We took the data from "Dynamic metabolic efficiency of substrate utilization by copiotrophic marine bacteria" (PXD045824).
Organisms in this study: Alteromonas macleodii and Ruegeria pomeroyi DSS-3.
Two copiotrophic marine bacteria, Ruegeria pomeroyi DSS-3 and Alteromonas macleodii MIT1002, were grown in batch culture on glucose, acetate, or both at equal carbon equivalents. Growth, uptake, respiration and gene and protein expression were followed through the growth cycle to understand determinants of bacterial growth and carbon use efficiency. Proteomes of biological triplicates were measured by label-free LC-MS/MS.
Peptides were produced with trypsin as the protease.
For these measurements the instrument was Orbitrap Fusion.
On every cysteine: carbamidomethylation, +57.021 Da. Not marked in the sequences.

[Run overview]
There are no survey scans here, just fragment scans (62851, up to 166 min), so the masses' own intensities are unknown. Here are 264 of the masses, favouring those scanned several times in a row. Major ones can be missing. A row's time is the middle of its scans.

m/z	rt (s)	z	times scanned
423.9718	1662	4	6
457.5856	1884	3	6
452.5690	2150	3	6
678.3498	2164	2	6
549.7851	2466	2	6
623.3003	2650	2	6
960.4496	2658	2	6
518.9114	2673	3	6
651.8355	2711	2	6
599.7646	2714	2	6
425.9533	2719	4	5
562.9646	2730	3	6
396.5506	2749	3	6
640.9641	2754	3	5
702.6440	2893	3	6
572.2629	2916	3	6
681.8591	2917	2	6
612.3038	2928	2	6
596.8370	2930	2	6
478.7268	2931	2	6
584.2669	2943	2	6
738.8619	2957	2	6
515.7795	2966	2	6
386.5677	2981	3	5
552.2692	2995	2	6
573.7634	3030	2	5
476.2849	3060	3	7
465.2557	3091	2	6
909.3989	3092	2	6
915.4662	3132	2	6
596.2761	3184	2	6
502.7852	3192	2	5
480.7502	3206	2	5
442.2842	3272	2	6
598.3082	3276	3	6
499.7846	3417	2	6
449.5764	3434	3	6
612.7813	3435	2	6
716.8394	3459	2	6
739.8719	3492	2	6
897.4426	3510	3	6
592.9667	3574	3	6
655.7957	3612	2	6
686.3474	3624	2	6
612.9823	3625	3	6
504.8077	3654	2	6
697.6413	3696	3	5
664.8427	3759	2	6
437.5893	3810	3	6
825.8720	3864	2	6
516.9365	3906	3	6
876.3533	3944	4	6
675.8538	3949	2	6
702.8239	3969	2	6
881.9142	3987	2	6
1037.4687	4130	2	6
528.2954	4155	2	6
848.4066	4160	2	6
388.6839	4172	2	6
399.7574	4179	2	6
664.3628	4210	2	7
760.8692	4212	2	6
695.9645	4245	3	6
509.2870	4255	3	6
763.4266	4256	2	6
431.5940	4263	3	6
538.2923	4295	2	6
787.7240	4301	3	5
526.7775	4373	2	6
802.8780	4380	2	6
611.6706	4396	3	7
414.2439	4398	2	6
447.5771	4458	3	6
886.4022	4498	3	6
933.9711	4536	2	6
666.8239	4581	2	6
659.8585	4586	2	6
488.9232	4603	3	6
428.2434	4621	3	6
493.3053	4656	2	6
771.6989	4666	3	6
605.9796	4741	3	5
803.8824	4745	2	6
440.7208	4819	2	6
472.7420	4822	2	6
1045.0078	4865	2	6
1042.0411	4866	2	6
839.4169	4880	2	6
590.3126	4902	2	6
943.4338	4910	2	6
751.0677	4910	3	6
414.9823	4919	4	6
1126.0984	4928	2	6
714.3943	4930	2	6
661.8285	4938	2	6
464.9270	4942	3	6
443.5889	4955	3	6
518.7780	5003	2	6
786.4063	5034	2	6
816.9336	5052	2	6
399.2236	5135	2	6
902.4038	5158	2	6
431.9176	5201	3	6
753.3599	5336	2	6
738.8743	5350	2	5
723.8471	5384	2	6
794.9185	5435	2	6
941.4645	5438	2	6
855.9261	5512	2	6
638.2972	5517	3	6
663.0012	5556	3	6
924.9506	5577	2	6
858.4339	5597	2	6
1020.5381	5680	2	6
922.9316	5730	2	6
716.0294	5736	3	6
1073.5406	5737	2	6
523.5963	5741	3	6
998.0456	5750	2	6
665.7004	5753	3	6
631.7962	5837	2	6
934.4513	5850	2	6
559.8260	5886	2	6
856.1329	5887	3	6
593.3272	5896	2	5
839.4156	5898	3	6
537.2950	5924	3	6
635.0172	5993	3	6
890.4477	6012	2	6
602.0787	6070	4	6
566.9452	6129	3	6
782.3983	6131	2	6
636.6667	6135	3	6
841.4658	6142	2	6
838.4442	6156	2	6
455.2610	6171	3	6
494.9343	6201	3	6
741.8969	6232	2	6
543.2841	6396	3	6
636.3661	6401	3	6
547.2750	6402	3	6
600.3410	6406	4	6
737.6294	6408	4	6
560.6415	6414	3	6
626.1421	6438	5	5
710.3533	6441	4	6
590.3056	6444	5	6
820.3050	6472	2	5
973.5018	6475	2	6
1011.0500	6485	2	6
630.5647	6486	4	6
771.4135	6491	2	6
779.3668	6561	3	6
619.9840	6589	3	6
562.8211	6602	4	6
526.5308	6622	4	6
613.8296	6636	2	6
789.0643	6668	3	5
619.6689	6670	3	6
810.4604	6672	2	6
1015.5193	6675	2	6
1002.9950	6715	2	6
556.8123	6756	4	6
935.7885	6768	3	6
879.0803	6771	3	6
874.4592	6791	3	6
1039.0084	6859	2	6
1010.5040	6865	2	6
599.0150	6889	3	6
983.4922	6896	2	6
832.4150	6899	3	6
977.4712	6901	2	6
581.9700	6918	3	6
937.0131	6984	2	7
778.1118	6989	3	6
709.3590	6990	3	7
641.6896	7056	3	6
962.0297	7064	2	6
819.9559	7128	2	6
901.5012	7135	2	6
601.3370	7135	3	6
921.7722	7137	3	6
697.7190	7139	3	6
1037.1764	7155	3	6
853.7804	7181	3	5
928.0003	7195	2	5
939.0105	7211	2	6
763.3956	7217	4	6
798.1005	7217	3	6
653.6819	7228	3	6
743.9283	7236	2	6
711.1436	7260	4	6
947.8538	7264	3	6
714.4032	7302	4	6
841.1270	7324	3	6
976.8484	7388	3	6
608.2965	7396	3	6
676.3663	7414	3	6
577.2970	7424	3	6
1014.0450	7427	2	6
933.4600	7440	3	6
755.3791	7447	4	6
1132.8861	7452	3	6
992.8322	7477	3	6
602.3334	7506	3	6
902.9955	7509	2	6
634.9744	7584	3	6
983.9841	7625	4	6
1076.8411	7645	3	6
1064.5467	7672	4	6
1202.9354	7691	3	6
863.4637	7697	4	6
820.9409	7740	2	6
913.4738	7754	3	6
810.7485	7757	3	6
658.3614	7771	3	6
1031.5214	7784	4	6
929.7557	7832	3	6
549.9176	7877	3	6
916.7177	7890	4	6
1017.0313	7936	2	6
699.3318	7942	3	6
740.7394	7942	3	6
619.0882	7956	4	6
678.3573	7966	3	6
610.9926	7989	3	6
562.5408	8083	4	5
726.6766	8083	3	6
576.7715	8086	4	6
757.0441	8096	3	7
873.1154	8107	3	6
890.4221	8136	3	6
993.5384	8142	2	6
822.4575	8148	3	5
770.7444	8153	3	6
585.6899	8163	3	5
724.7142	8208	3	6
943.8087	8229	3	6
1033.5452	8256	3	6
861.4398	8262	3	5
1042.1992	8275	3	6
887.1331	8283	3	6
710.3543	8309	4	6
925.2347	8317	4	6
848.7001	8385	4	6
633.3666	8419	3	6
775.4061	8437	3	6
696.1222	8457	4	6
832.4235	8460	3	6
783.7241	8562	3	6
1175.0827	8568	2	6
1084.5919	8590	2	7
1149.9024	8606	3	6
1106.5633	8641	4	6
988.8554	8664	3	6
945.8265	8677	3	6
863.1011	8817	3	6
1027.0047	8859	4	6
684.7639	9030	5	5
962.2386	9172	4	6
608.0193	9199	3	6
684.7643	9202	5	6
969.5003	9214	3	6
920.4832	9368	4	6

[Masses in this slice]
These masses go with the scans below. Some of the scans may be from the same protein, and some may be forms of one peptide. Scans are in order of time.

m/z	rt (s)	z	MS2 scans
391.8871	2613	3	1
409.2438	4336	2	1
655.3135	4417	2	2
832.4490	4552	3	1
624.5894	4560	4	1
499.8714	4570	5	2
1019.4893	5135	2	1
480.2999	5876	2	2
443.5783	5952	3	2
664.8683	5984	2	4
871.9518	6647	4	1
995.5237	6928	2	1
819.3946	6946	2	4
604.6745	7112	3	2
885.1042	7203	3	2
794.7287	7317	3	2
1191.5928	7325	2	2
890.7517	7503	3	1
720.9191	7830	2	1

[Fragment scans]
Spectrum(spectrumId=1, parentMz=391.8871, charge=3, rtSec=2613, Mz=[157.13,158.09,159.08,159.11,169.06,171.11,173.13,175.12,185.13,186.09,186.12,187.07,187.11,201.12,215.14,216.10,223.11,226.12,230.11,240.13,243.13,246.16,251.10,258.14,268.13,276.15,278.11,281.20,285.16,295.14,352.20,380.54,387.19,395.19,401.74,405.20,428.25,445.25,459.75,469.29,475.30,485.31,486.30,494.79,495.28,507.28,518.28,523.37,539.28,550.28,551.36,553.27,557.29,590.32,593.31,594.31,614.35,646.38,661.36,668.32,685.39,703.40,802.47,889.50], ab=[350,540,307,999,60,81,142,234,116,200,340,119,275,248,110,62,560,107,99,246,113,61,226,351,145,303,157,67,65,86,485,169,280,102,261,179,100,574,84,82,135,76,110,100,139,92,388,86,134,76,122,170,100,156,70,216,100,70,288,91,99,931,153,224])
Likeliest peptide: NAVSVGKIEEK, confident
Protein: 3-methylmercaptopropionyl-CoA dehydrogenase (SPO2915, Q5LPD3)
Peak assignments: a2 = 158.09, int. VS-CO = 159.11, b2-NH3 = 169.06, int. AV = 171.11, b2 = 186.09, int. GK = 186.12, int. VS = 187.11, int. IE-CO = 215.14, int. IE = 243.13, y2-H2O = 258.14, b3-NH3 = 268.13, y2 = 276.15, b3 = 285.16, y6++ = 352.20, y3-H2O = 387.19, y7++ = 401.74, y3 = 405.20, int. GKIE = 428.25, y8++ = 445.25, y9++ = 494.79, y4 = 518.28, y5 = 646.38, y6-H2O = 685.39, y6 = 703.40, y7 = 802.47, y8 = 889.50

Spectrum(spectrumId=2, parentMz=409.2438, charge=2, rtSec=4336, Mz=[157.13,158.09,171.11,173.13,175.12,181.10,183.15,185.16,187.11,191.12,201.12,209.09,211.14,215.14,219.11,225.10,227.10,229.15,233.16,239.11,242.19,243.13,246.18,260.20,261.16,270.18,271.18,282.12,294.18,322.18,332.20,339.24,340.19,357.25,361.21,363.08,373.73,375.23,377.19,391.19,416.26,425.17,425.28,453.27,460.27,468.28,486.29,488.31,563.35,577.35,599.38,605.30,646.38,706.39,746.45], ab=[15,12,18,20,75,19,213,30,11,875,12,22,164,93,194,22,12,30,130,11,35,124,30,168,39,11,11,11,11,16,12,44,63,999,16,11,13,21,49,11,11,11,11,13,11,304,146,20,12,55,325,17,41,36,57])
Likeliest peptide: AFIEPLK, confident
Protein: 3-methylmercaptopropionyl-CoA dehydrogenase (SPO2915, Q5LPD3)
Peak assignments: int. PL-CO = 183.15, a2 = 191.12, int. EP-H2O = 209.09, int. PL = 211.14, int. IE-CO = 215.14, b2 = 219.11, int. EP = 227.10, int. FI-CO = 233.16, y2-H2O = 242.19, int. IE = 243.13, y2 = 260.20, int. FI = 261.16, int. IEP-H2O = 322.18, b3 = 332.20, y3-H2O = 339.24, int. IEP = 340.19, y3 = 357.25, y6++ = 373.73, int. IEPL = 453.27, y4-H2O = 468.28, y4 = 486.29, y5 = 599.38, y6 = 746.45

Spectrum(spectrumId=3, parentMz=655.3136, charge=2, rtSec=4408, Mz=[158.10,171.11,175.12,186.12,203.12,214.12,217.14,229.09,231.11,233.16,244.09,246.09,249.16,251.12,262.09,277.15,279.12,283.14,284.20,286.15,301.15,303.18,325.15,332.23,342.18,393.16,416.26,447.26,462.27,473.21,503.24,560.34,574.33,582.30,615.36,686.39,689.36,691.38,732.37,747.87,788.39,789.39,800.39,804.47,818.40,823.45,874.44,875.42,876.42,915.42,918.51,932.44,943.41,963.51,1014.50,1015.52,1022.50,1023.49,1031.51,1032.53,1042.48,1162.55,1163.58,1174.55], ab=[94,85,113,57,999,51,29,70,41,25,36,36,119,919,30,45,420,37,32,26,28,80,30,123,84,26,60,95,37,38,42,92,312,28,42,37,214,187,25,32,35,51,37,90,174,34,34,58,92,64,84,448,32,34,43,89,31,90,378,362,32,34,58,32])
Likeliest peptide: FMVNEDGTLGAR, confident
Protein: 3-methylmercaptopropionyl-CoA dehydrogenase (SPO2915, Q5LPD3)
Peak assignments: int. LG = 171.11, y1 = 175.12, int. VN-CO = 186.12, int. VN = 214.12, int. MV = 231.11, int. NE = 244.09, a2 = 251.12, b2 = 279.12, y3-NH3 = 286.15, y3 = 303.18, y4 = 416.26, y6 = 574.33, y7 = 689.36, y8-H2O = 800.39, y8 = 818.40, y9-NH3 = 915.42, y9 = 932.44, y10 = 1031.51, y11 = 1162.55
Apparently also in the isolation window: FMNNLMIDGKK, 2+, precursor 655.83. Ions: y3 = 332.23, b3 = 393.16, y4 = 447.26, y5 = 560.34, y6 = 691.38, y7 = 804.47, y8 = 918.51

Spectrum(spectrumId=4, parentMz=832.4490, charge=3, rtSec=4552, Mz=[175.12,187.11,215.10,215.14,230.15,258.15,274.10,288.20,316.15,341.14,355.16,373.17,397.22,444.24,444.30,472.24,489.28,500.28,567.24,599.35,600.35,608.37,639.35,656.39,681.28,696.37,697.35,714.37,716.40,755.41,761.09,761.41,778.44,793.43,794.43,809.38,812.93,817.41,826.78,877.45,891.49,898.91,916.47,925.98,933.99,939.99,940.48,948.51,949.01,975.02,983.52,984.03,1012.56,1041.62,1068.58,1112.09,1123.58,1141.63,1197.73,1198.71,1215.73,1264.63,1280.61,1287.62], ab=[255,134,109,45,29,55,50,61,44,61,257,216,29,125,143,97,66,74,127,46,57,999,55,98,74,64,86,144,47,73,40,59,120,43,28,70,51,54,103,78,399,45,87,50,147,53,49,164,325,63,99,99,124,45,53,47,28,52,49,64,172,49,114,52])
Likeliest peptide: DVTGVKNPEGPADPLIVHPDIRR, confident
Protein: 3-methylmercaptopropionyl-CoA dehydrogenase (SPO2915, Q5LPD3)
Peak assignments: y1 = 175.12, a2 = 187.11, b2 = 215.10, int. VTG = 258.15, b3 = 316.15, int. NPE = 341.14, b4-H2O = 355.16, b4 = 373.17, y6++ = 397.22, a5 = 444.24, y3 = 444.30, b5 = 472.24, int. PEGPAD = 567.24, y10++ = 608.37, y5-NH3 = 639.35, y5 = 656.39, b7-H2O = 696.37, b7-NH3 = 697.35, b7 = 714.37, y14++ = 778.44, prec-NH3+++ = 826.78, y16++ = 891.49, y17-NH3++ = 939.99, b9 = 940.48, y17++ = 948.51, y17++ isotope = 949.01, y18++ = 1012.56, y10-H2O = 1197.73, y10-NH3 = 1198.71, y10 = 1215.73, b13 = 1280.61

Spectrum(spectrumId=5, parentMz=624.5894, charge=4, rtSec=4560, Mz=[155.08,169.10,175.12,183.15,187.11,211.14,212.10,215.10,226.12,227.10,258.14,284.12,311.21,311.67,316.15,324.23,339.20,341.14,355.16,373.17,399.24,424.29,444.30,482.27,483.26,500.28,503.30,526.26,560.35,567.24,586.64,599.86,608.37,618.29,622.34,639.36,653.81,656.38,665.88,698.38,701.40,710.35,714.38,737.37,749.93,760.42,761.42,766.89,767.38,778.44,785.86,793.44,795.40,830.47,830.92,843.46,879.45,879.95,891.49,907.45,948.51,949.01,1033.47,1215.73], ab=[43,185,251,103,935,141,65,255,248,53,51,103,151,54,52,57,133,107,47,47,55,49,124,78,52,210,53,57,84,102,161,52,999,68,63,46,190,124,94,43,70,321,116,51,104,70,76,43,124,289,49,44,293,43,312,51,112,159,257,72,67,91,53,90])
Same neutral mass as scan 4, at another charge and at about the same time. Recurring here: scan 4's y1, y3, y5, y10, y10++, y14++, y16++ and y17++.
Likeliest peptide: DVTGVKNPEGPADPLIVHPDIRR, confident
Protein: 3-methylmercaptopropionyl-CoA dehydrogenase (SPO2915, Q5LPD3)
Peak assignments: int. GP = 155.08, int. PA = 169.10, y1 = 175.12, int. PL-CO = 183.15, a2 = 187.11, int. PL = 211.14, int. NP = 212.10, b2 = 215.10, int. GPA = 226.12, int. PE = 227.10, int. VTG = 258.14, int. PEG = 284.12, b3 = 316.15, int. PLI = 324.23, int. NPE = 341.14, b4-H2O = 355.16, b4 = 373.17, int. GVKN = 399.24, y3 = 444.30, int. PDIR = 482.27, y13+++ = 500.28, y8++ = 503.30, int. PEGPAD = 567.24, y10-NH3++ = 599.86, y10++ = 608.37, y5-NH3 = 639.36, y5 = 656.38, y11++ = 665.88, y12++ = 701.40, b7 = 714.38, b15-NH3++ = 737.37, y13++ = 749.93, y14++ = 778.44, y6 = 793.44, y16++ = 891.49, y17++ = 948.51, y17++ isotope = 949.01, y10 = 1215.73

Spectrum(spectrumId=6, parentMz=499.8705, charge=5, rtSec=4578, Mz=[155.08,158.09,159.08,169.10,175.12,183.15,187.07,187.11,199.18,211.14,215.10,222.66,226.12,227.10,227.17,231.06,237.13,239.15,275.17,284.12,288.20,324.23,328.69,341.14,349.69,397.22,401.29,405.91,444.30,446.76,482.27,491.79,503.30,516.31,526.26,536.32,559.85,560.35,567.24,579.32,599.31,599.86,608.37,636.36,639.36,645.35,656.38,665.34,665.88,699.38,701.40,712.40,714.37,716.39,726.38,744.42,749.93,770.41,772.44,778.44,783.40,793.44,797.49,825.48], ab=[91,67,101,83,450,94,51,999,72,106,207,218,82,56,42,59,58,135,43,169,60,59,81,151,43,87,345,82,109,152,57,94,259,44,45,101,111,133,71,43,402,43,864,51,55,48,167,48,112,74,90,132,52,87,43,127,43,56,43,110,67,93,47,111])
Same neutral mass as scan 4, in a different charge state and at about the same time. Recurring here: that scan's b2, b7, y1, y3, y5, y6++, y10++ and y14++.
Likeliest peptide: DVTGVKNPEGPADPLIVHPDIRR, confident
Protein: 3-methylmercaptopropionyl-CoA dehydrogenase (SPO2915, Q5LPD3)
Peak assignments: int. GP = 155.08, y1-NH3 = 158.09, int. TG = 159.08, int. PA = 169.10, y1 = 175.12, int. PL-CO = 183.15, int. EG = 187.07, a2 = 187.11, int. LI-CO = 199.18, int. PL = 211.14, b2 = 215.10, y3++ = 222.66, int. GPA = 226.12, int. PE = 227.10, int. LI = 227.17, int. VH = 237.13, int. PEG = 284.12, int. PLI = 324.23, y5++ = 328.69, int. NPE = 341.14, y6++ = 397.22, y10+++ = 405.91, y3 = 444.30, y7++ = 446.76, int. PDIR = 482.27, y8++ = 503.30, y9++ = 559.85, y9++ isotope = 560.35, int. PEGPAD = 567.24, y10-NH3++ = 599.86, y10++ = 608.37, y5-NH3 = 639.36, y5 = 656.38, y11++ = 665.88, y12++ = 701.40, b7 = 714.37, y13++ = 749.93, y14++ = 778.44, y6 = 793.44

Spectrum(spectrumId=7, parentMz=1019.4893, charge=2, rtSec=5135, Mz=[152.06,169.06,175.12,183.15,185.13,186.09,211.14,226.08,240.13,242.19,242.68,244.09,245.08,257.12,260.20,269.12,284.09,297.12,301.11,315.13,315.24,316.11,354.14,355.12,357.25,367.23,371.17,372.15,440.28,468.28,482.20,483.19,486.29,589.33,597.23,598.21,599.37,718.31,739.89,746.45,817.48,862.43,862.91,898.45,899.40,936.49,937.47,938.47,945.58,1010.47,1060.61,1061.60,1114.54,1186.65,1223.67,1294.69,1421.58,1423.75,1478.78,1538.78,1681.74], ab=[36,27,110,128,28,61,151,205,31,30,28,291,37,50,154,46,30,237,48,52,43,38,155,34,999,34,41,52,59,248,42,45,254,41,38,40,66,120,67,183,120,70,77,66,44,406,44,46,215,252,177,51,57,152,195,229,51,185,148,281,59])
Compared with scan 2, the neutral mass is about 1220.49 Da heavier. The peaks in common include scan 2's y2, y3, y4, y5 and y6.
Likeliest peptide: ENAGQDEAYDKAFIEPLK, confident
Protein: 3-methylmercaptopropionyl-CoA dehydrogenase (SPO2915, Q5LPD3)
Peak assignments: int. PL-CO = 183.15, int. NA = 186.09, int. PL = 211.14, b2-H2O = 226.08, y2-H2O = 242.19, b2 = 244.09, int. DE = 245.08, int. AGQ = 257.12, y2 = 260.20, b3-H2O = 297.12, int. GQD = 301.11, b3 = 315.13, int. DEA = 316.11, b4-H2O = 354.14, b4-NH3 = 355.12, y3 = 357.25, int. NAGQ = 371.17, b4 = 372.15, y4-H2O = 468.28, b5-H2O = 482.20, b5-NH3 = 483.19, y4 = 486.29, b6-H2O = 597.23, b6-NH3 = 598.21, y5 = 599.37, y6 = 746.45, y7 = 817.48, y15++ = 862.43, y8 = 945.58, prec-H2O++ = 1010.47, y9 = 1060.61, y10 = 1223.67, y11 = 1294.69, b13-H2O = 1421.58, y12 = 1423.75, y13 = 1538.78, b15 = 1681.74

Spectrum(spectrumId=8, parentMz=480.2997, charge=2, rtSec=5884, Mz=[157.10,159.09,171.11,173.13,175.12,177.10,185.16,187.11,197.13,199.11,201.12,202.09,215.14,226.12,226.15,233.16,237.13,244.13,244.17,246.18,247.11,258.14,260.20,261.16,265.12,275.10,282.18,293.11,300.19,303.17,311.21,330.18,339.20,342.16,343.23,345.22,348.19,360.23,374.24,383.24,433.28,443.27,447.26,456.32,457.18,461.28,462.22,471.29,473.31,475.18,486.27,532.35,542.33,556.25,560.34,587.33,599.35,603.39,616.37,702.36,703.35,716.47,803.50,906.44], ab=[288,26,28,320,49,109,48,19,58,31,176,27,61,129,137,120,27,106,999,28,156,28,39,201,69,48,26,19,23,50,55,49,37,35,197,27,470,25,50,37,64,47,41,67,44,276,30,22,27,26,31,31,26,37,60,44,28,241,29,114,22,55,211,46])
Likeliest peptide: GVSLFIVPK, confident
Protein: 3-methylmercaptopropionyl-CoA dehydrogenase (SPO2915, Q5LPD3)
Peak assignments: b2 = 157.10, b3-H2O = 226.12, y2-H2O = 226.15, b3 = 244.13, y2 = 244.17, int. VSL-H2O = 282.18, int. VSL = 300.19, int. SLF-H2O = 330.18, b4-H2O = 339.20, y3 = 343.23, int. SLF = 348.19, int. FIV = 360.23, int. LFI = 374.24, int. VSLF = 447.26, y4 = 456.32, int. SLFI = 461.28, prec-H2O++ = 471.29, int. LFIV = 473.31, b5-H2O = 486.27, b6-H2O = 599.35, y5 = 603.39, y6 = 716.47, y7 = 803.50
Apparently also in the isolation window: EYELGFDGFHVK, 3+, precursor 480.90. Ions: y2 = 246.18, b2 = 293.11, y3 = 383.24, y5 = 587.33, y6 = 702.36, y8 = 906.44

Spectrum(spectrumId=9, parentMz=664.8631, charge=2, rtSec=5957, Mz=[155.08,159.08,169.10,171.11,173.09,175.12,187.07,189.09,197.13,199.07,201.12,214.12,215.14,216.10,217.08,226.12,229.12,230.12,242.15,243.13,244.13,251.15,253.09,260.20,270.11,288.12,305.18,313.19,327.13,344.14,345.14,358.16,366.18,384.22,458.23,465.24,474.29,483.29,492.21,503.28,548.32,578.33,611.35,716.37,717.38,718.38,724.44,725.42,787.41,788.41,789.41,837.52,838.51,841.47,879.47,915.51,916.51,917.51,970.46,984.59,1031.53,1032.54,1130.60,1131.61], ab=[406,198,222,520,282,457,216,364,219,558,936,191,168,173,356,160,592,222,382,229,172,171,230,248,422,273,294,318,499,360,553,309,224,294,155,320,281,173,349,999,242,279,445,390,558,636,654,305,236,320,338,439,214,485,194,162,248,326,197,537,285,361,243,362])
Likeliest peptide: DTQFILHDVLK, confident
Protein: 3-methylmercaptopropionyl-CoA dehydrogenase (SPO2915, Q5LPD3)
Peak assignments: a2 = 189.09, b2-H2O = 199.07, b2 = 217.08, y2 = 260.20, b3-H2O = 327.13, b3 = 345.14, int. LHD = 366.18, int. LHDV = 465.24, y4 = 474.29, b4 = 492.21, y9-NH3++ = 548.32, y5 = 611.35, b6 = 718.38, y6 = 724.44, y7 = 837.52, b8 = 970.46, y8 = 984.59

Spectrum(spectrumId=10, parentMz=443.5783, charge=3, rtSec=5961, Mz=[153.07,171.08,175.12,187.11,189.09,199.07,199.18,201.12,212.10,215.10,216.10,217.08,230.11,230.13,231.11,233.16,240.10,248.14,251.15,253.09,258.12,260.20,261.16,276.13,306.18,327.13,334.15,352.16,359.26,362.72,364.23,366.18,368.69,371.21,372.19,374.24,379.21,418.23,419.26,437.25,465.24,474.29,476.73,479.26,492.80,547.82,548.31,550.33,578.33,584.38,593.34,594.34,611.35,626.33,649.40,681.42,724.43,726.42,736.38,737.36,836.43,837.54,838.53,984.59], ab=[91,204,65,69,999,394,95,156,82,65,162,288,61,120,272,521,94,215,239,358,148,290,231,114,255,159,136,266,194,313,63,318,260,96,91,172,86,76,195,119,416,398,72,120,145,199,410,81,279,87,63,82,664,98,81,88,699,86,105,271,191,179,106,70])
Same neutral mass as scan 9, in a different charge state and at about the same time. Shared peaks include that scan's b2, y2, y4, y5, y6 and y8.
Likeliest peptide: DTQFILHDVLK, confident
Protein: 3-methylmercaptopropionyl-CoA dehydrogenase (SPO2915, Q5LPD3)
Peak assignments: int. DV-CO = 187.11, a2 = 189.09, b2-H2O = 199.07, int. TQ-H2O = 212.10, int. DV = 215.10, b2 = 217.08, int. TQ = 230.11, int. FI-CO = 233.16, int. QF-CO = 248.14, int. LH = 251.15, int. HD = 253.09, y2 = 260.20, int. FI = 261.16, int. QF = 276.13, y5++ = 306.18, b3-H2O = 327.13, int. HDV = 352.16, y3 = 359.26, y6++ = 362.72, int. ILH = 364.23, int. LHD = 366.18, y7++ = 419.26, int. LHDV = 465.24, y4 = 474.29, b8-H2O++ = 476.73, int. ILHD = 479.26, y8++ = 492.80, y9-H2O++ = 547.82, y9-NH3++ = 548.31, y5-H2O = 593.34, y5 = 611.35, y6 = 724.43, y8 = 984.59

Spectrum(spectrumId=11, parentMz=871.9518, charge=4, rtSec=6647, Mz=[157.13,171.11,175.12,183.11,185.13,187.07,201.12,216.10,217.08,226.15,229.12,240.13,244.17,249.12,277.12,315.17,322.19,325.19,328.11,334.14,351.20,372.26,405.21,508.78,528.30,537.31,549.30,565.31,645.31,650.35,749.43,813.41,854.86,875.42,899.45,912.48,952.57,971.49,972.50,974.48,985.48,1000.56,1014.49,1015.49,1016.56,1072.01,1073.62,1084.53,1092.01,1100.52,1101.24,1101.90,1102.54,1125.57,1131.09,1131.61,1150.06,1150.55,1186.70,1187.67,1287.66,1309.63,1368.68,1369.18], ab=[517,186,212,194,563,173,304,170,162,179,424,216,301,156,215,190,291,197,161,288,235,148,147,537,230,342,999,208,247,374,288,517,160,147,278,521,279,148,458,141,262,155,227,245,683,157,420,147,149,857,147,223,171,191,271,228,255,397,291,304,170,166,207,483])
Likeliest peptide: IATNVLHPLNIVGDTEGCRLENGVVYTPTGFK, fairly confident
Protein: 3-methylmercaptopropionyl-CoA dehydrogenase (SPO2915, Q5LPD3)
Peak assignments: a2 = 157.13, b2 = 185.13, int. EG = 187.07, int. TN = 216.10, int. DT = 217.08, int. TNV = 315.17, int. PLN = 325.19, y3 = 351.20, b10-H2O++ = 528.30, b10++ = 537.31, y5 = 549.30, y6 = 650.35, b7 = 749.43, y7 = 813.41, y16++ = 899.45, y8 = 912.48, y18++ = 1014.49, y19++ = 1072.01, b10 = 1073.62, y20-NH3++ = 1092.01, y20++ = 1100.52, y21++ = 1150.06, y21++ isotope = 1150.55, b11 = 1186.70, y25++ = 1368.68, y25++ isotope = 1369.18

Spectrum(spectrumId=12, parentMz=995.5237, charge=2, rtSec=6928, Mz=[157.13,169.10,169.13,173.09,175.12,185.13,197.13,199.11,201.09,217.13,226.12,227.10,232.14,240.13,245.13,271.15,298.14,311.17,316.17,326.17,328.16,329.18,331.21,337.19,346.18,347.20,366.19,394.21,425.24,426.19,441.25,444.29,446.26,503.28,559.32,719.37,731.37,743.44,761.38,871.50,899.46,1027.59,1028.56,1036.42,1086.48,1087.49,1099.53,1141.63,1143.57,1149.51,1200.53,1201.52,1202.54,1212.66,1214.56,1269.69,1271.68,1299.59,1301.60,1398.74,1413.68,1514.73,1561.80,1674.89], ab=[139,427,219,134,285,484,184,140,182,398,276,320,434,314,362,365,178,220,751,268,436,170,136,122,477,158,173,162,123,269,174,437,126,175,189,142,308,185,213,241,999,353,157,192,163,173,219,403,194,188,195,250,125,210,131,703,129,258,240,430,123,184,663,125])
Likeliest peptide: IAMIYEGANGVQALDLVGR, confident
Protein: 3-methylmercaptopropionyl-CoA dehydrogenase (SPO2915, Q5LPD3)
Peak assignments: a2 = 157.13, y1 = 175.12, b2 = 185.13, y2 = 232.14, b3 = 316.17, y3 = 331.21, y4 = 444.29, y5 = 559.32, y7 = 743.44, y8 = 871.50, y10 = 1027.59, y11 = 1141.63, y12 = 1212.66, y13 = 1269.69, y14 = 1398.74, y15 = 1561.80, y16 = 1674.89

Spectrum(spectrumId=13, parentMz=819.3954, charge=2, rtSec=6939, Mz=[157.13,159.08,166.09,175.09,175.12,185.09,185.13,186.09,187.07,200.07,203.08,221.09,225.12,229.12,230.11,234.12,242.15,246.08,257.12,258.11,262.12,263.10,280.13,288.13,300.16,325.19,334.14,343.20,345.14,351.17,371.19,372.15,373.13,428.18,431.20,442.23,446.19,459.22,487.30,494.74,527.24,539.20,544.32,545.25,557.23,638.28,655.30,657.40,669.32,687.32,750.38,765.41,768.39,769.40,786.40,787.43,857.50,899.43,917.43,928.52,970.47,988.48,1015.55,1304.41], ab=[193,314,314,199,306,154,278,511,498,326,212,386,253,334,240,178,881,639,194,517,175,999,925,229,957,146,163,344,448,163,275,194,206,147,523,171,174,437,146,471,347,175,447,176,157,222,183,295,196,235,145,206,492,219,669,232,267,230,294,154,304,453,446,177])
Likeliest peptide: IQTGADTVMALDAANF, confident
Protein: 3-methylmercaptopropionyl-CoA dehydrogenase (SPO2915, Q5LPD3)
Peak assignments: y1 = 166.09, b2-NH3 = 225.12, int. TGA = 230.11, b2 = 242.15, int. AAN = 257.12, int. DAA = 258.11, y2-H2O = 262.12, y2-NH3 = 263.10, y2 = 280.13, int. ALD = 300.16, b3-H2O = 325.19, y3-NH3 = 334.14, b3 = 343.20, int. TGAD = 345.14, y3 = 351.17, int. ALDA = 371.19, int. DAAN = 372.15, int. MALD = 431.20, b7-H2O = 669.32, b7 = 687.32, b8-H2O = 768.39, b8 = 786.40, b9-H2O = 899.43, b9 = 917.43, b10-H2O = 970.47, b10 = 988.48

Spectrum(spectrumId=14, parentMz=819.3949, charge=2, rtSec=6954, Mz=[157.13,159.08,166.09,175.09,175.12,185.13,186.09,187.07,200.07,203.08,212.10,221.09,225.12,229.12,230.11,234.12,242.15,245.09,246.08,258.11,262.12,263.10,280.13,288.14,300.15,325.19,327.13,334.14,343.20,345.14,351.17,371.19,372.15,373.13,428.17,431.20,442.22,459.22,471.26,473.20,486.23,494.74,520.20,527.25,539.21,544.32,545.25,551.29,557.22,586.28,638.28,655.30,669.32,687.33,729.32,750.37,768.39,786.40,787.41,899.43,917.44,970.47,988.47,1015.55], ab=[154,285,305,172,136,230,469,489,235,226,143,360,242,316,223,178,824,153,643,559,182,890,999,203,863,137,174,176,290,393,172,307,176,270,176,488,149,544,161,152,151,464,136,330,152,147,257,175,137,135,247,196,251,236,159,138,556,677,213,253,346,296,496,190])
The same precursor as scan 13 and at about the same time. Recurring here: that scan's b3, b7, b8, b9, b10, y1, y2 and y3.
Likeliest peptide: IQTGADTVMALDAANF, confident
Protein: 3-methylmercaptopropionyl-CoA dehydrogenase (SPO2915, Q5LPD3)
Peak assignments: y1 = 166.09, int. TGA-H2O = 212.10, b2-NH3 = 225.12, int. TGA = 230.11, b2 = 242.15, int. DAA = 258.11, y2-H2O = 262.12, y2-NH3 = 263.10, y2 = 280.13, int. ALD = 300.15, b3-H2O = 325.19, y3-NH3 = 334.14, b3 = 343.20, int. TGAD = 345.14, y3 = 351.17, int. ALDA = 371.19, int. DAAN = 372.15, int. MALD = 431.20, b5 = 471.26, y5-NH3 = 520.20, b6 = 586.28, b7-H2O = 669.32, b7 = 687.33, b8-H2O = 768.39, b8 = 786.40, b9-H2O = 899.43, b9 = 917.44, b10-H2O = 970.47, b10 = 988.47

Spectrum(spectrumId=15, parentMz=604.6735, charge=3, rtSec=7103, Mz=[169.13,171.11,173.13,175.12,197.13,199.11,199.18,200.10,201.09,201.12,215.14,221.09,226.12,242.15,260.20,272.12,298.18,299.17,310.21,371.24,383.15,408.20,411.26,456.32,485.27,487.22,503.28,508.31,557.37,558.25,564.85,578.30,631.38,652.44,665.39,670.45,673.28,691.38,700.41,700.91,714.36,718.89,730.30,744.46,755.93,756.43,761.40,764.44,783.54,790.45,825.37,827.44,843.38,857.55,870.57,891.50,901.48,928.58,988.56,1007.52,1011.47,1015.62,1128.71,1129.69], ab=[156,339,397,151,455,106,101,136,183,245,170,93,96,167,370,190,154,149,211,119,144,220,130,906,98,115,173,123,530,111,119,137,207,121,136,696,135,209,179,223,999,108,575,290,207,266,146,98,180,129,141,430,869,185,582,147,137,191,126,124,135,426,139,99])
Likeliest peptide: AGDKDADGLVSLLTPVIK, confident
Protein: 3-methylmercaptopropionyl-CoA dehydrogenase (SPO2915, Q5LPD3)
Peak assignments: y2 = 260.20, int. TPV = 298.18, int. PVI = 310.21, int. LTPV = 411.26, y4 = 456.32, b5 = 487.22, y5 = 557.37, b6 = 558.25, y6-H2O = 652.44, y6 = 670.45, b7 = 673.28, b8 = 730.30, y7 = 783.54, b9 = 843.38, y8 = 870.57, b11-H2O = 1011.47
Apparently also in the isolation window: TLRPMDLPTVINSVMK, 3+, precursor 605.67. Ions: b2 = 215.14, b3 = 371.24, y5 = 578.30, y6 = 691.38, b6 = 714.36, y7 = 790.45, b7 = 827.44, y8 = 891.50, y9 = 988.56

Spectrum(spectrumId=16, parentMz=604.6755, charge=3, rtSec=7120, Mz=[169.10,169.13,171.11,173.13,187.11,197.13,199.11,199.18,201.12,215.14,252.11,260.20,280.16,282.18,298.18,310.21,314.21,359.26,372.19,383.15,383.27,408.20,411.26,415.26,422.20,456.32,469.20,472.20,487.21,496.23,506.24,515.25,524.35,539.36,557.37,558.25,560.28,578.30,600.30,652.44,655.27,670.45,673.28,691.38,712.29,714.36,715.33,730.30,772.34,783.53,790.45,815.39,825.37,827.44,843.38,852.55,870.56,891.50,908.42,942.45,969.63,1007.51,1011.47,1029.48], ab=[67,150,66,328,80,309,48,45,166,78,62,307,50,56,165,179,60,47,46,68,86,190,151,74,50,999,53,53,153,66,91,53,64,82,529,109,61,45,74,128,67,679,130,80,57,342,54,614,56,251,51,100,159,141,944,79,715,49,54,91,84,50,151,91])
The same precursor as scan 15 and at about the same time. The peaks in common include scan 15's b8, b9, y2, y4, y5, y6, y7 and y8.
Likeliest peptide: AGDKDADGLVSLLTPVIK, confident
Protein: 3-methylmercaptopropionyl-CoA dehydrogenase (SPO2915, Q5LPD3)
Peak assignments: int. VS-H2O = 169.10, int. PV-CO = 169.13, int. GL = 171.11, int. SL-CO = 173.13, int. VS = 187.11, int. PV = 197.13, int. TP = 199.11, int. SL = 201.12, y2 = 260.20, int. TPV-H2O = 280.16, int. TPV = 298.18, int. PVI = 310.21, int. SLL = 314.21, y3 = 359.26, b4 = 372.19, y7-H2O++ = 383.27, int. LTPV = 411.26, int. SLLT = 415.26, b9++ = 422.20, y4 = 456.32, b5-H2O = 469.20, b5 = 487.21, b11-H2O++ = 506.24, b11++ = 515.25, y5-H2O = 539.36, y5 = 557.37, b6 = 558.25, y6-H2O = 652.44, b7-H2O = 655.27, y6 = 670.45, b7 = 673.28, b8-H2O = 712.29, b8 = 730.30, y7 = 783.53, a9 = 815.39, b9-H2O = 825.37, b9 = 843.38, y8-H2O = 852.55, y8 = 870.56, b10 = 942.45, y9 = 969.63, b11-H2O = 1011.47, b11 = 1029.48
Apparently also in the isolation window: TLRPMDLPTVINSVMK, 3+, precursor 605.67. Ions: b2 = 215.14, y5 = 578.30, y6 = 691.38, b6 = 714.36, y7 = 790.45, b7 = 827.44, y8 = 891.50

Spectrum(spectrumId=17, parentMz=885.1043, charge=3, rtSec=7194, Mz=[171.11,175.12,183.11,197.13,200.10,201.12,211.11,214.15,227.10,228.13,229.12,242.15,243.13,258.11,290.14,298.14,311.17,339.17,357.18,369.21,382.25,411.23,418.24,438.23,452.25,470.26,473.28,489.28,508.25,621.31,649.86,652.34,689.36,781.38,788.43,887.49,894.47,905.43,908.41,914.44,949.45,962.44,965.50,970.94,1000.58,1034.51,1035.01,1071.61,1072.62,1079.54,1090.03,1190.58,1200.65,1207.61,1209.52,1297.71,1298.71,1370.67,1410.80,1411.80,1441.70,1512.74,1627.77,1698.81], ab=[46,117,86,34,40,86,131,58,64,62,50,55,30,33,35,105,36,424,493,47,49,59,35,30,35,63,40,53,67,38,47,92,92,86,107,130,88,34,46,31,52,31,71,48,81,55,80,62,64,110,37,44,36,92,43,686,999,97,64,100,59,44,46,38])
Likeliest peptide: LGVGMQGLAQADAAYQNALEYAKDR, confident
Protein: 3-methylmercaptopropionyl-CoA dehydrogenase (SPO2915, Q5LPD3)
Peak assignments: b2 = 171.11, y1 = 175.12, int. GLA = 242.15, int. ADA = 258.11, y2 = 290.14, y3 = 418.24, y4 = 489.28, y5 = 652.34, y6 = 781.38, y7 = 894.47, y16-NH3++ = 905.43, y17++ = 949.45, y8 = 965.50, y19++ = 1034.51, y19++ isotope = 1035.01, y9 = 1079.54, y20-NH3++ = 1090.03, y10-NH3 = 1190.58, y10 = 1207.61, y11 = 1370.67, y12 = 1441.70, y13 = 1512.74, y14 = 1627.77, y15 = 1698.81
Apparently also in the isolation window: EVQLPEAIVVSELANR, 2+, precursor 883.98. Ions: b2 = 229.12, b3 = 357.18, b4 = 470.26, y4 = 473.28, y6 = 689.36, y7 = 788.43, y8 = 887.49, y9 = 1000.58, y10 = 1071.61, y11 = 1200.65, y12 = 1297.71, y13 = 1410.80

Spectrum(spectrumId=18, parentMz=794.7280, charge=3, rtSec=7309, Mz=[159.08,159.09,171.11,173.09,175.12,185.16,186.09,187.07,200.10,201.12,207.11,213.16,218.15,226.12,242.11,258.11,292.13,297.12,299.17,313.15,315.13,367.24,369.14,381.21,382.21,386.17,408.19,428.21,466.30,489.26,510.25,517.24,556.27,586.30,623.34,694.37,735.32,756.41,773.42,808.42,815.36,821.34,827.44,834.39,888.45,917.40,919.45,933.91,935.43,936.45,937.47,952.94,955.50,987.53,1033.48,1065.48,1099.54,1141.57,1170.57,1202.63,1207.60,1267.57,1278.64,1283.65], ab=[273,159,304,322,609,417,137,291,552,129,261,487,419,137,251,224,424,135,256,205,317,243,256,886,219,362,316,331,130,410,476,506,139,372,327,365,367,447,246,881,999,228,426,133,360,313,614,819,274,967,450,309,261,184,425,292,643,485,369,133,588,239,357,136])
Compared with scan 17, this peptide measures about 271.13 Da lighter. Shared peaks include scan 17's b2. Moved by the same mass: that scan's y4 to 218.15 (y2 here), y5 to 381.21 (y3 here), y6 to 510.25 (y4 here), y7 to 623.34 (y5 here), y8 to 694.37 (y6 here).
Likeliest peptide: LGVGMQGLAQADAAYQNALEYAK, confident
Protein: 3-methylmercaptopropionyl-CoA dehydrogenase (SPO2915, Q5LPD3)
Peak assignments: b2 = 171.11, y2-NH3 = 201.12, y2 = 218.15, int. ADA = 258.11, int. QGL = 299.17, int. QAD = 315.13, y3 = 381.21, int. AQAD = 386.17, int. NALE = 428.21, y4 = 510.25, b6 = 586.30, y5 = 623.34, y6 = 694.37, b8 = 756.41, y7 = 808.42, b9 = 827.44, y8-NH3 = 919.45, b10-H2O = 937.47, b10 = 955.50, y9 = 1099.54, b12 = 1141.57, y10 = 1170.57, b14 = 1283.65

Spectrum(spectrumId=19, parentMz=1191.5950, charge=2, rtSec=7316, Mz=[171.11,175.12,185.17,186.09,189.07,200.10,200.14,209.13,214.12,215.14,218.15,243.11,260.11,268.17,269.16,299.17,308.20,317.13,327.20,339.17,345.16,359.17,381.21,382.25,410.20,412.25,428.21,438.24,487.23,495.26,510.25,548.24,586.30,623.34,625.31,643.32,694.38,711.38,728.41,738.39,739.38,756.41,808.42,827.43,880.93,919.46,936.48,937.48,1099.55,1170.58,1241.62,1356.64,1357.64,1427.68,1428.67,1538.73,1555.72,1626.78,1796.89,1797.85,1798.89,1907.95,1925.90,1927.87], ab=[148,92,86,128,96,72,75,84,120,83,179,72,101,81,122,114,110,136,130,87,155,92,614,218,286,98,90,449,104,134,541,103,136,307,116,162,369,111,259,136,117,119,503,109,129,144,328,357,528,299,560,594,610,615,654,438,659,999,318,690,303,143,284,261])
Same neutral mass as scan 18, in a different charge state and at about the same time. Recurring here: that scan's y2, y3, y4, y5, y6, y7, y9 and y10.
Likeliest peptide: LGVGMQGLAQADAAYQNALEYAK, confident
Protein: 3-methylmercaptopropionyl-CoA dehydrogenase (SPO2915, Q5LPD3)
Peak assignments: b2 = 171.11, int. QG = 186.09, int. GM = 189.07, int. AQ = 200.10, y2-H2O = 200.14, int. GVG = 214.12, y2 = 218.15, int. MQ = 260.11, int. QGL = 299.17, int. GMQ = 317.13, b4 = 327.20, int. GVGM = 345.16, y3 = 381.21, y4 = 510.25, b6 = 586.30, y5 = 623.34, b7-H2O = 625.31, b7 = 643.32, y6 = 694.38, a8 = 728.41, b8-H2O = 738.39, b8-NH3 = 739.38, b8 = 756.41, y7 = 808.42, b9 = 827.43, y8-NH3 = 919.46, y8 = 936.48, b10-H2O = 937.48, y9 = 1099.55, y10 = 1170.58, y11 = 1241.62, y12 = 1356.64, y12 isotope = 1357.64, y13 = 1427.68, y14-NH3 = 1538.73, y14 = 1555.72, y15 = 1626.78, y17 = 1796.89

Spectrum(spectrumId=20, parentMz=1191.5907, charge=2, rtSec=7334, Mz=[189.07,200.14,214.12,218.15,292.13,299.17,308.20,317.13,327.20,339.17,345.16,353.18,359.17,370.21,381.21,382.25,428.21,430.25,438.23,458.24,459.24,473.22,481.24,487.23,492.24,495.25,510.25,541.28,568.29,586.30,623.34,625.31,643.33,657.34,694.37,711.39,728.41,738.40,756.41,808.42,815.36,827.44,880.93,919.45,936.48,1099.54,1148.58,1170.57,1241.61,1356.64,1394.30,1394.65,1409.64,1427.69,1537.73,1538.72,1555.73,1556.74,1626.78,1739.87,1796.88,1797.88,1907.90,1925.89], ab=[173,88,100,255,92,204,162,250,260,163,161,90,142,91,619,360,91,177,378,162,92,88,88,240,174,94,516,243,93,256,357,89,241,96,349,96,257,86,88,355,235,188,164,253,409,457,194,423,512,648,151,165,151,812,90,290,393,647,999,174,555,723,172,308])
The same neutral mass as scan 18, at another charge and at about the same time. Recurring here: that scan's y2, y3, y4, y5, y6, y7, y9 and y10.
Likeliest peptide: LGVGMQGLAQADAAYQNALEYAK, confident
Protein: 3-methylmercaptopropionyl-CoA dehydrogenase (SPO2915, Q5LPD3)
Peak assignments: int. GM = 189.07, y2-H2O = 200.14, int. GVG = 214.12, y2 = 218.15, int. YQ = 292.13, int. QGL = 299.17, int. GMQ = 317.13, b4 = 327.20, int. GVGM = 345.16, int. QGLA = 370.21, y3 = 381.21, a5 = 430.25, b5 = 458.24, y4-H2O = 492.24, y4 = 510.25, b6-H2O = 568.29, b6 = 586.30, y5 = 623.34, b7-H2O = 625.31, b7 = 643.33, y6 = 694.37, a8 = 728.41, b8-H2O = 738.40, b8 = 756.41, y7 = 808.42, b9 = 827.44, y8-NH3 = 919.45, y8 = 936.48, y9 = 1099.54, y10 = 1170.57, y11 = 1241.61, y12 = 1356.64, y13 = 1427.69, y14-H2O = 1537.73, y14-NH3 = 1538.72, y14 = 1555.73, b16-H2O = 1556.74, y15 = 1626.78, y16 = 1739.87, y17 = 1796.88, y17 isotope = 1797.88, y18-NH3 = 1907.90

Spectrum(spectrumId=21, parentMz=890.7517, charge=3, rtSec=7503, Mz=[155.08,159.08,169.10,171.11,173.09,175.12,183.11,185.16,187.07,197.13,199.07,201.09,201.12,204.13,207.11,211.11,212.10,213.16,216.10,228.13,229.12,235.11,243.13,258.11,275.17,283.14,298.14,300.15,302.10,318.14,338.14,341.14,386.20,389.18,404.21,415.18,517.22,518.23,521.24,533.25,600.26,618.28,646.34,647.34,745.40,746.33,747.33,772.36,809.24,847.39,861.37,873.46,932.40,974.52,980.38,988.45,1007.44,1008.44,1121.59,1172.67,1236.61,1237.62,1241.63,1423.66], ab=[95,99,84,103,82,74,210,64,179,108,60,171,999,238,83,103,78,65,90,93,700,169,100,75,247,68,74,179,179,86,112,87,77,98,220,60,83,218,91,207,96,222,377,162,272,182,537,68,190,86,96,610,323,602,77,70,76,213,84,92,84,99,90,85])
Likeliest peptide: VSQSDTPGYAELDADFTGAVLEEAGK, confident
Protein: 3-methylmercaptopropionyl-CoA dehydrogenase (SPO2915, Q5LPD3)
Peak assignments: b2-H2O = 169.10, y2 = 204.13, int. GAV = 228.13, int. EAG = 258.11, y3 = 275.17, b3-NH3 = 298.14, int. LDA = 300.15, int. DAD = 302.10, int. PGY = 318.14, y4-H2O = 386.20, int. PGYA = 389.18, y4 = 404.21, int. LDAD = 415.18, b5 = 517.22, int. PGYAE = 518.23, y5 = 533.25, b6-H2O = 600.26, b6 = 618.28, y6 = 646.34, y7 = 745.40, b8 = 772.36, y9 = 873.46, y10 = 974.52, b10-H2O = 988.45, y11 = 1121.59, y12 = 1236.61, y12 isotope = 1237.62

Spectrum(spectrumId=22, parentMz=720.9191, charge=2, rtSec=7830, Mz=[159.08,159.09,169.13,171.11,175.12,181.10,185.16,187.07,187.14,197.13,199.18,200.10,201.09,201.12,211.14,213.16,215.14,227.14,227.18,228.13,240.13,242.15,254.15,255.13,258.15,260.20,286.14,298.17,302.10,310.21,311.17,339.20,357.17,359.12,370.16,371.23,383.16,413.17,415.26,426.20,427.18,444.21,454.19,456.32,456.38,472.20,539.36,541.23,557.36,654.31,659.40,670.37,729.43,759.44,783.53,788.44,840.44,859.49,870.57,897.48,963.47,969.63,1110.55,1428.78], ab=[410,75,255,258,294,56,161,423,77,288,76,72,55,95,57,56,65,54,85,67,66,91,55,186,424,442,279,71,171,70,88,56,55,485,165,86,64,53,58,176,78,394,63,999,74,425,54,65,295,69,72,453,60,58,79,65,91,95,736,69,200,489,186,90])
Relative to scan 15, the neutral mass is about 371.18 Da lighter. Shared peaks include that scan's y2, y4, y5, y7 and y8. Shifted by that mass: that scan's b6 to 187.07 (b2 here), b7 to 302.10 (b3 here), b8 to 359.12 (b4 here), b9 to 472.20 (b5 here).
Likeliest peptide: DADGLVSLLTPVIK, confident
Protein: 3-methylmercaptopropionyl-CoA dehydrogenase (SPO2915, Q5LPD3)
Peak assignments: a2 = 159.08, int. PV-CO = 169.13, int. GL = 171.11, int. LV-CO = 185.16, b2 = 187.07, int. LT-CO = 187.14, int. PV = 197.13, int. LL-CO = 199.18, int. SL = 201.12, int. LV = 213.16, int. LT = 215.14, int. LL = 227.18, y2 = 260.20, int. DGL = 286.14, int. TPV = 298.17, b3 = 302.10, int. PVI = 310.21, int. ADGL = 357.17, b4 = 359.12, int. SLLT = 415.26, a5 = 444.21, b5-H2O = 454.19, y4 = 456.32, b5 = 472.20, y5-H2O = 539.36, y5 = 557.36, y7 = 783.53, y8 = 870.57, y9 = 969.63

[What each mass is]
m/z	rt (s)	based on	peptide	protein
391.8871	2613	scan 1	NAVSVGKIEEK	3-methylmercaptopropionyl-CoA dehydrogenase (Q5LPD3)
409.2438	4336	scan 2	AFIEPLK	3-methylmercaptopropionyl-CoA dehydrogenase (Q5LPD3)
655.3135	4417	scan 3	FMVNEDGTLGAR	3-methylmercaptopropionyl-CoA dehydrogenase (Q5LPD3)
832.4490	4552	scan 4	DVTGVKNPEGPADPLIVHPDIRR	3-methylmercaptopropionyl-CoA dehydrogenase (Q5LPD3)
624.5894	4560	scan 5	DVTGVKNPEGPADPLIVHPDIRR	3-methylmercaptopropionyl-CoA dehydrogenase (Q5LPD3)
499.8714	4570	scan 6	DVTGVKNPEGPADPLIVHPDIRR	3-methylmercaptopropionyl-CoA dehydrogenase (Q5LPD3)
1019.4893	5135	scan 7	ENAGQDEAYDKAFIEPLK	3-methylmercaptopropionyl-CoA dehydrogenase (Q5LPD3)
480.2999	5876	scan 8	GVSLFIVPK	3-methylmercaptopropionyl-CoA dehydrogenase (Q5LPD3)
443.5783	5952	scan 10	DTQFILHDVLK	3-methylmercaptopropionyl-CoA dehydrogenase (Q5LPD3)
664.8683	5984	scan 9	DTQFILHDVLK	3-methylmercaptopropionyl-CoA dehydrogenase (Q5LPD3)
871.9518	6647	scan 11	IATNVLHPLNIVGDTEGCRLENGVVYTPTGFK	3-methylmercaptopropionyl-CoA dehydrogenase (Q5LPD3)
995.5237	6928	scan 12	IAMIYEGANGVQALDLVGR	3-methylmercaptopropionyl-CoA dehydrogenase (Q5LPD3)
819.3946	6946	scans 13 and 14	IQTGADTVMALDAANF	3-methylmercaptopropionyl-CoA dehydrogenase (Q5LPD3)
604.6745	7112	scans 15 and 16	AGDKDADGLVSLLTPVIK	3-methylmercaptopropionyl-CoA dehydrogenase (Q5LPD3)
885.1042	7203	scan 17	LGVGMQGLAQADAAYQNALEYAKDR	3-methylmercaptopropionyl-CoA dehydrogenase (Q5LPD3)
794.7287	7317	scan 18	LGVGMQGLAQADAAYQNALEYAK	3-methylmercaptopropionyl-CoA dehydrogenase (Q5LPD3)
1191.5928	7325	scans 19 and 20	LGVGMQGLAQADAAYQNALEYAK	3-methylmercaptopropionyl-CoA dehydrogenase (Q5LPD3)
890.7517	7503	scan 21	VSQSDTPGYAELDADFTGAVLEEAGK	3-methylmercaptopropionyl-CoA dehydrogenase (Q5LPD3)
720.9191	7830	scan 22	DADGLVSLLTPVIK	3-methylmercaptopropionyl-CoA dehydrogenase (Q5LPD3)

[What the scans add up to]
- Scans 1, 2, 3, 4, 5, 6, 7, 8, 9, 10, 11, 12, 13, 14, 15, 16, 17, 18, 19, 20, 21 and 22: 15 peptides of 3-methylmercaptopropionyl-CoA dehydrogenase (SPO2915, Q5LPD3). These scans cover residues 10-78, 224-255, 295-319, 324-346, 375-392, 430-448, 471-488 and 578-593 of its 593 residues.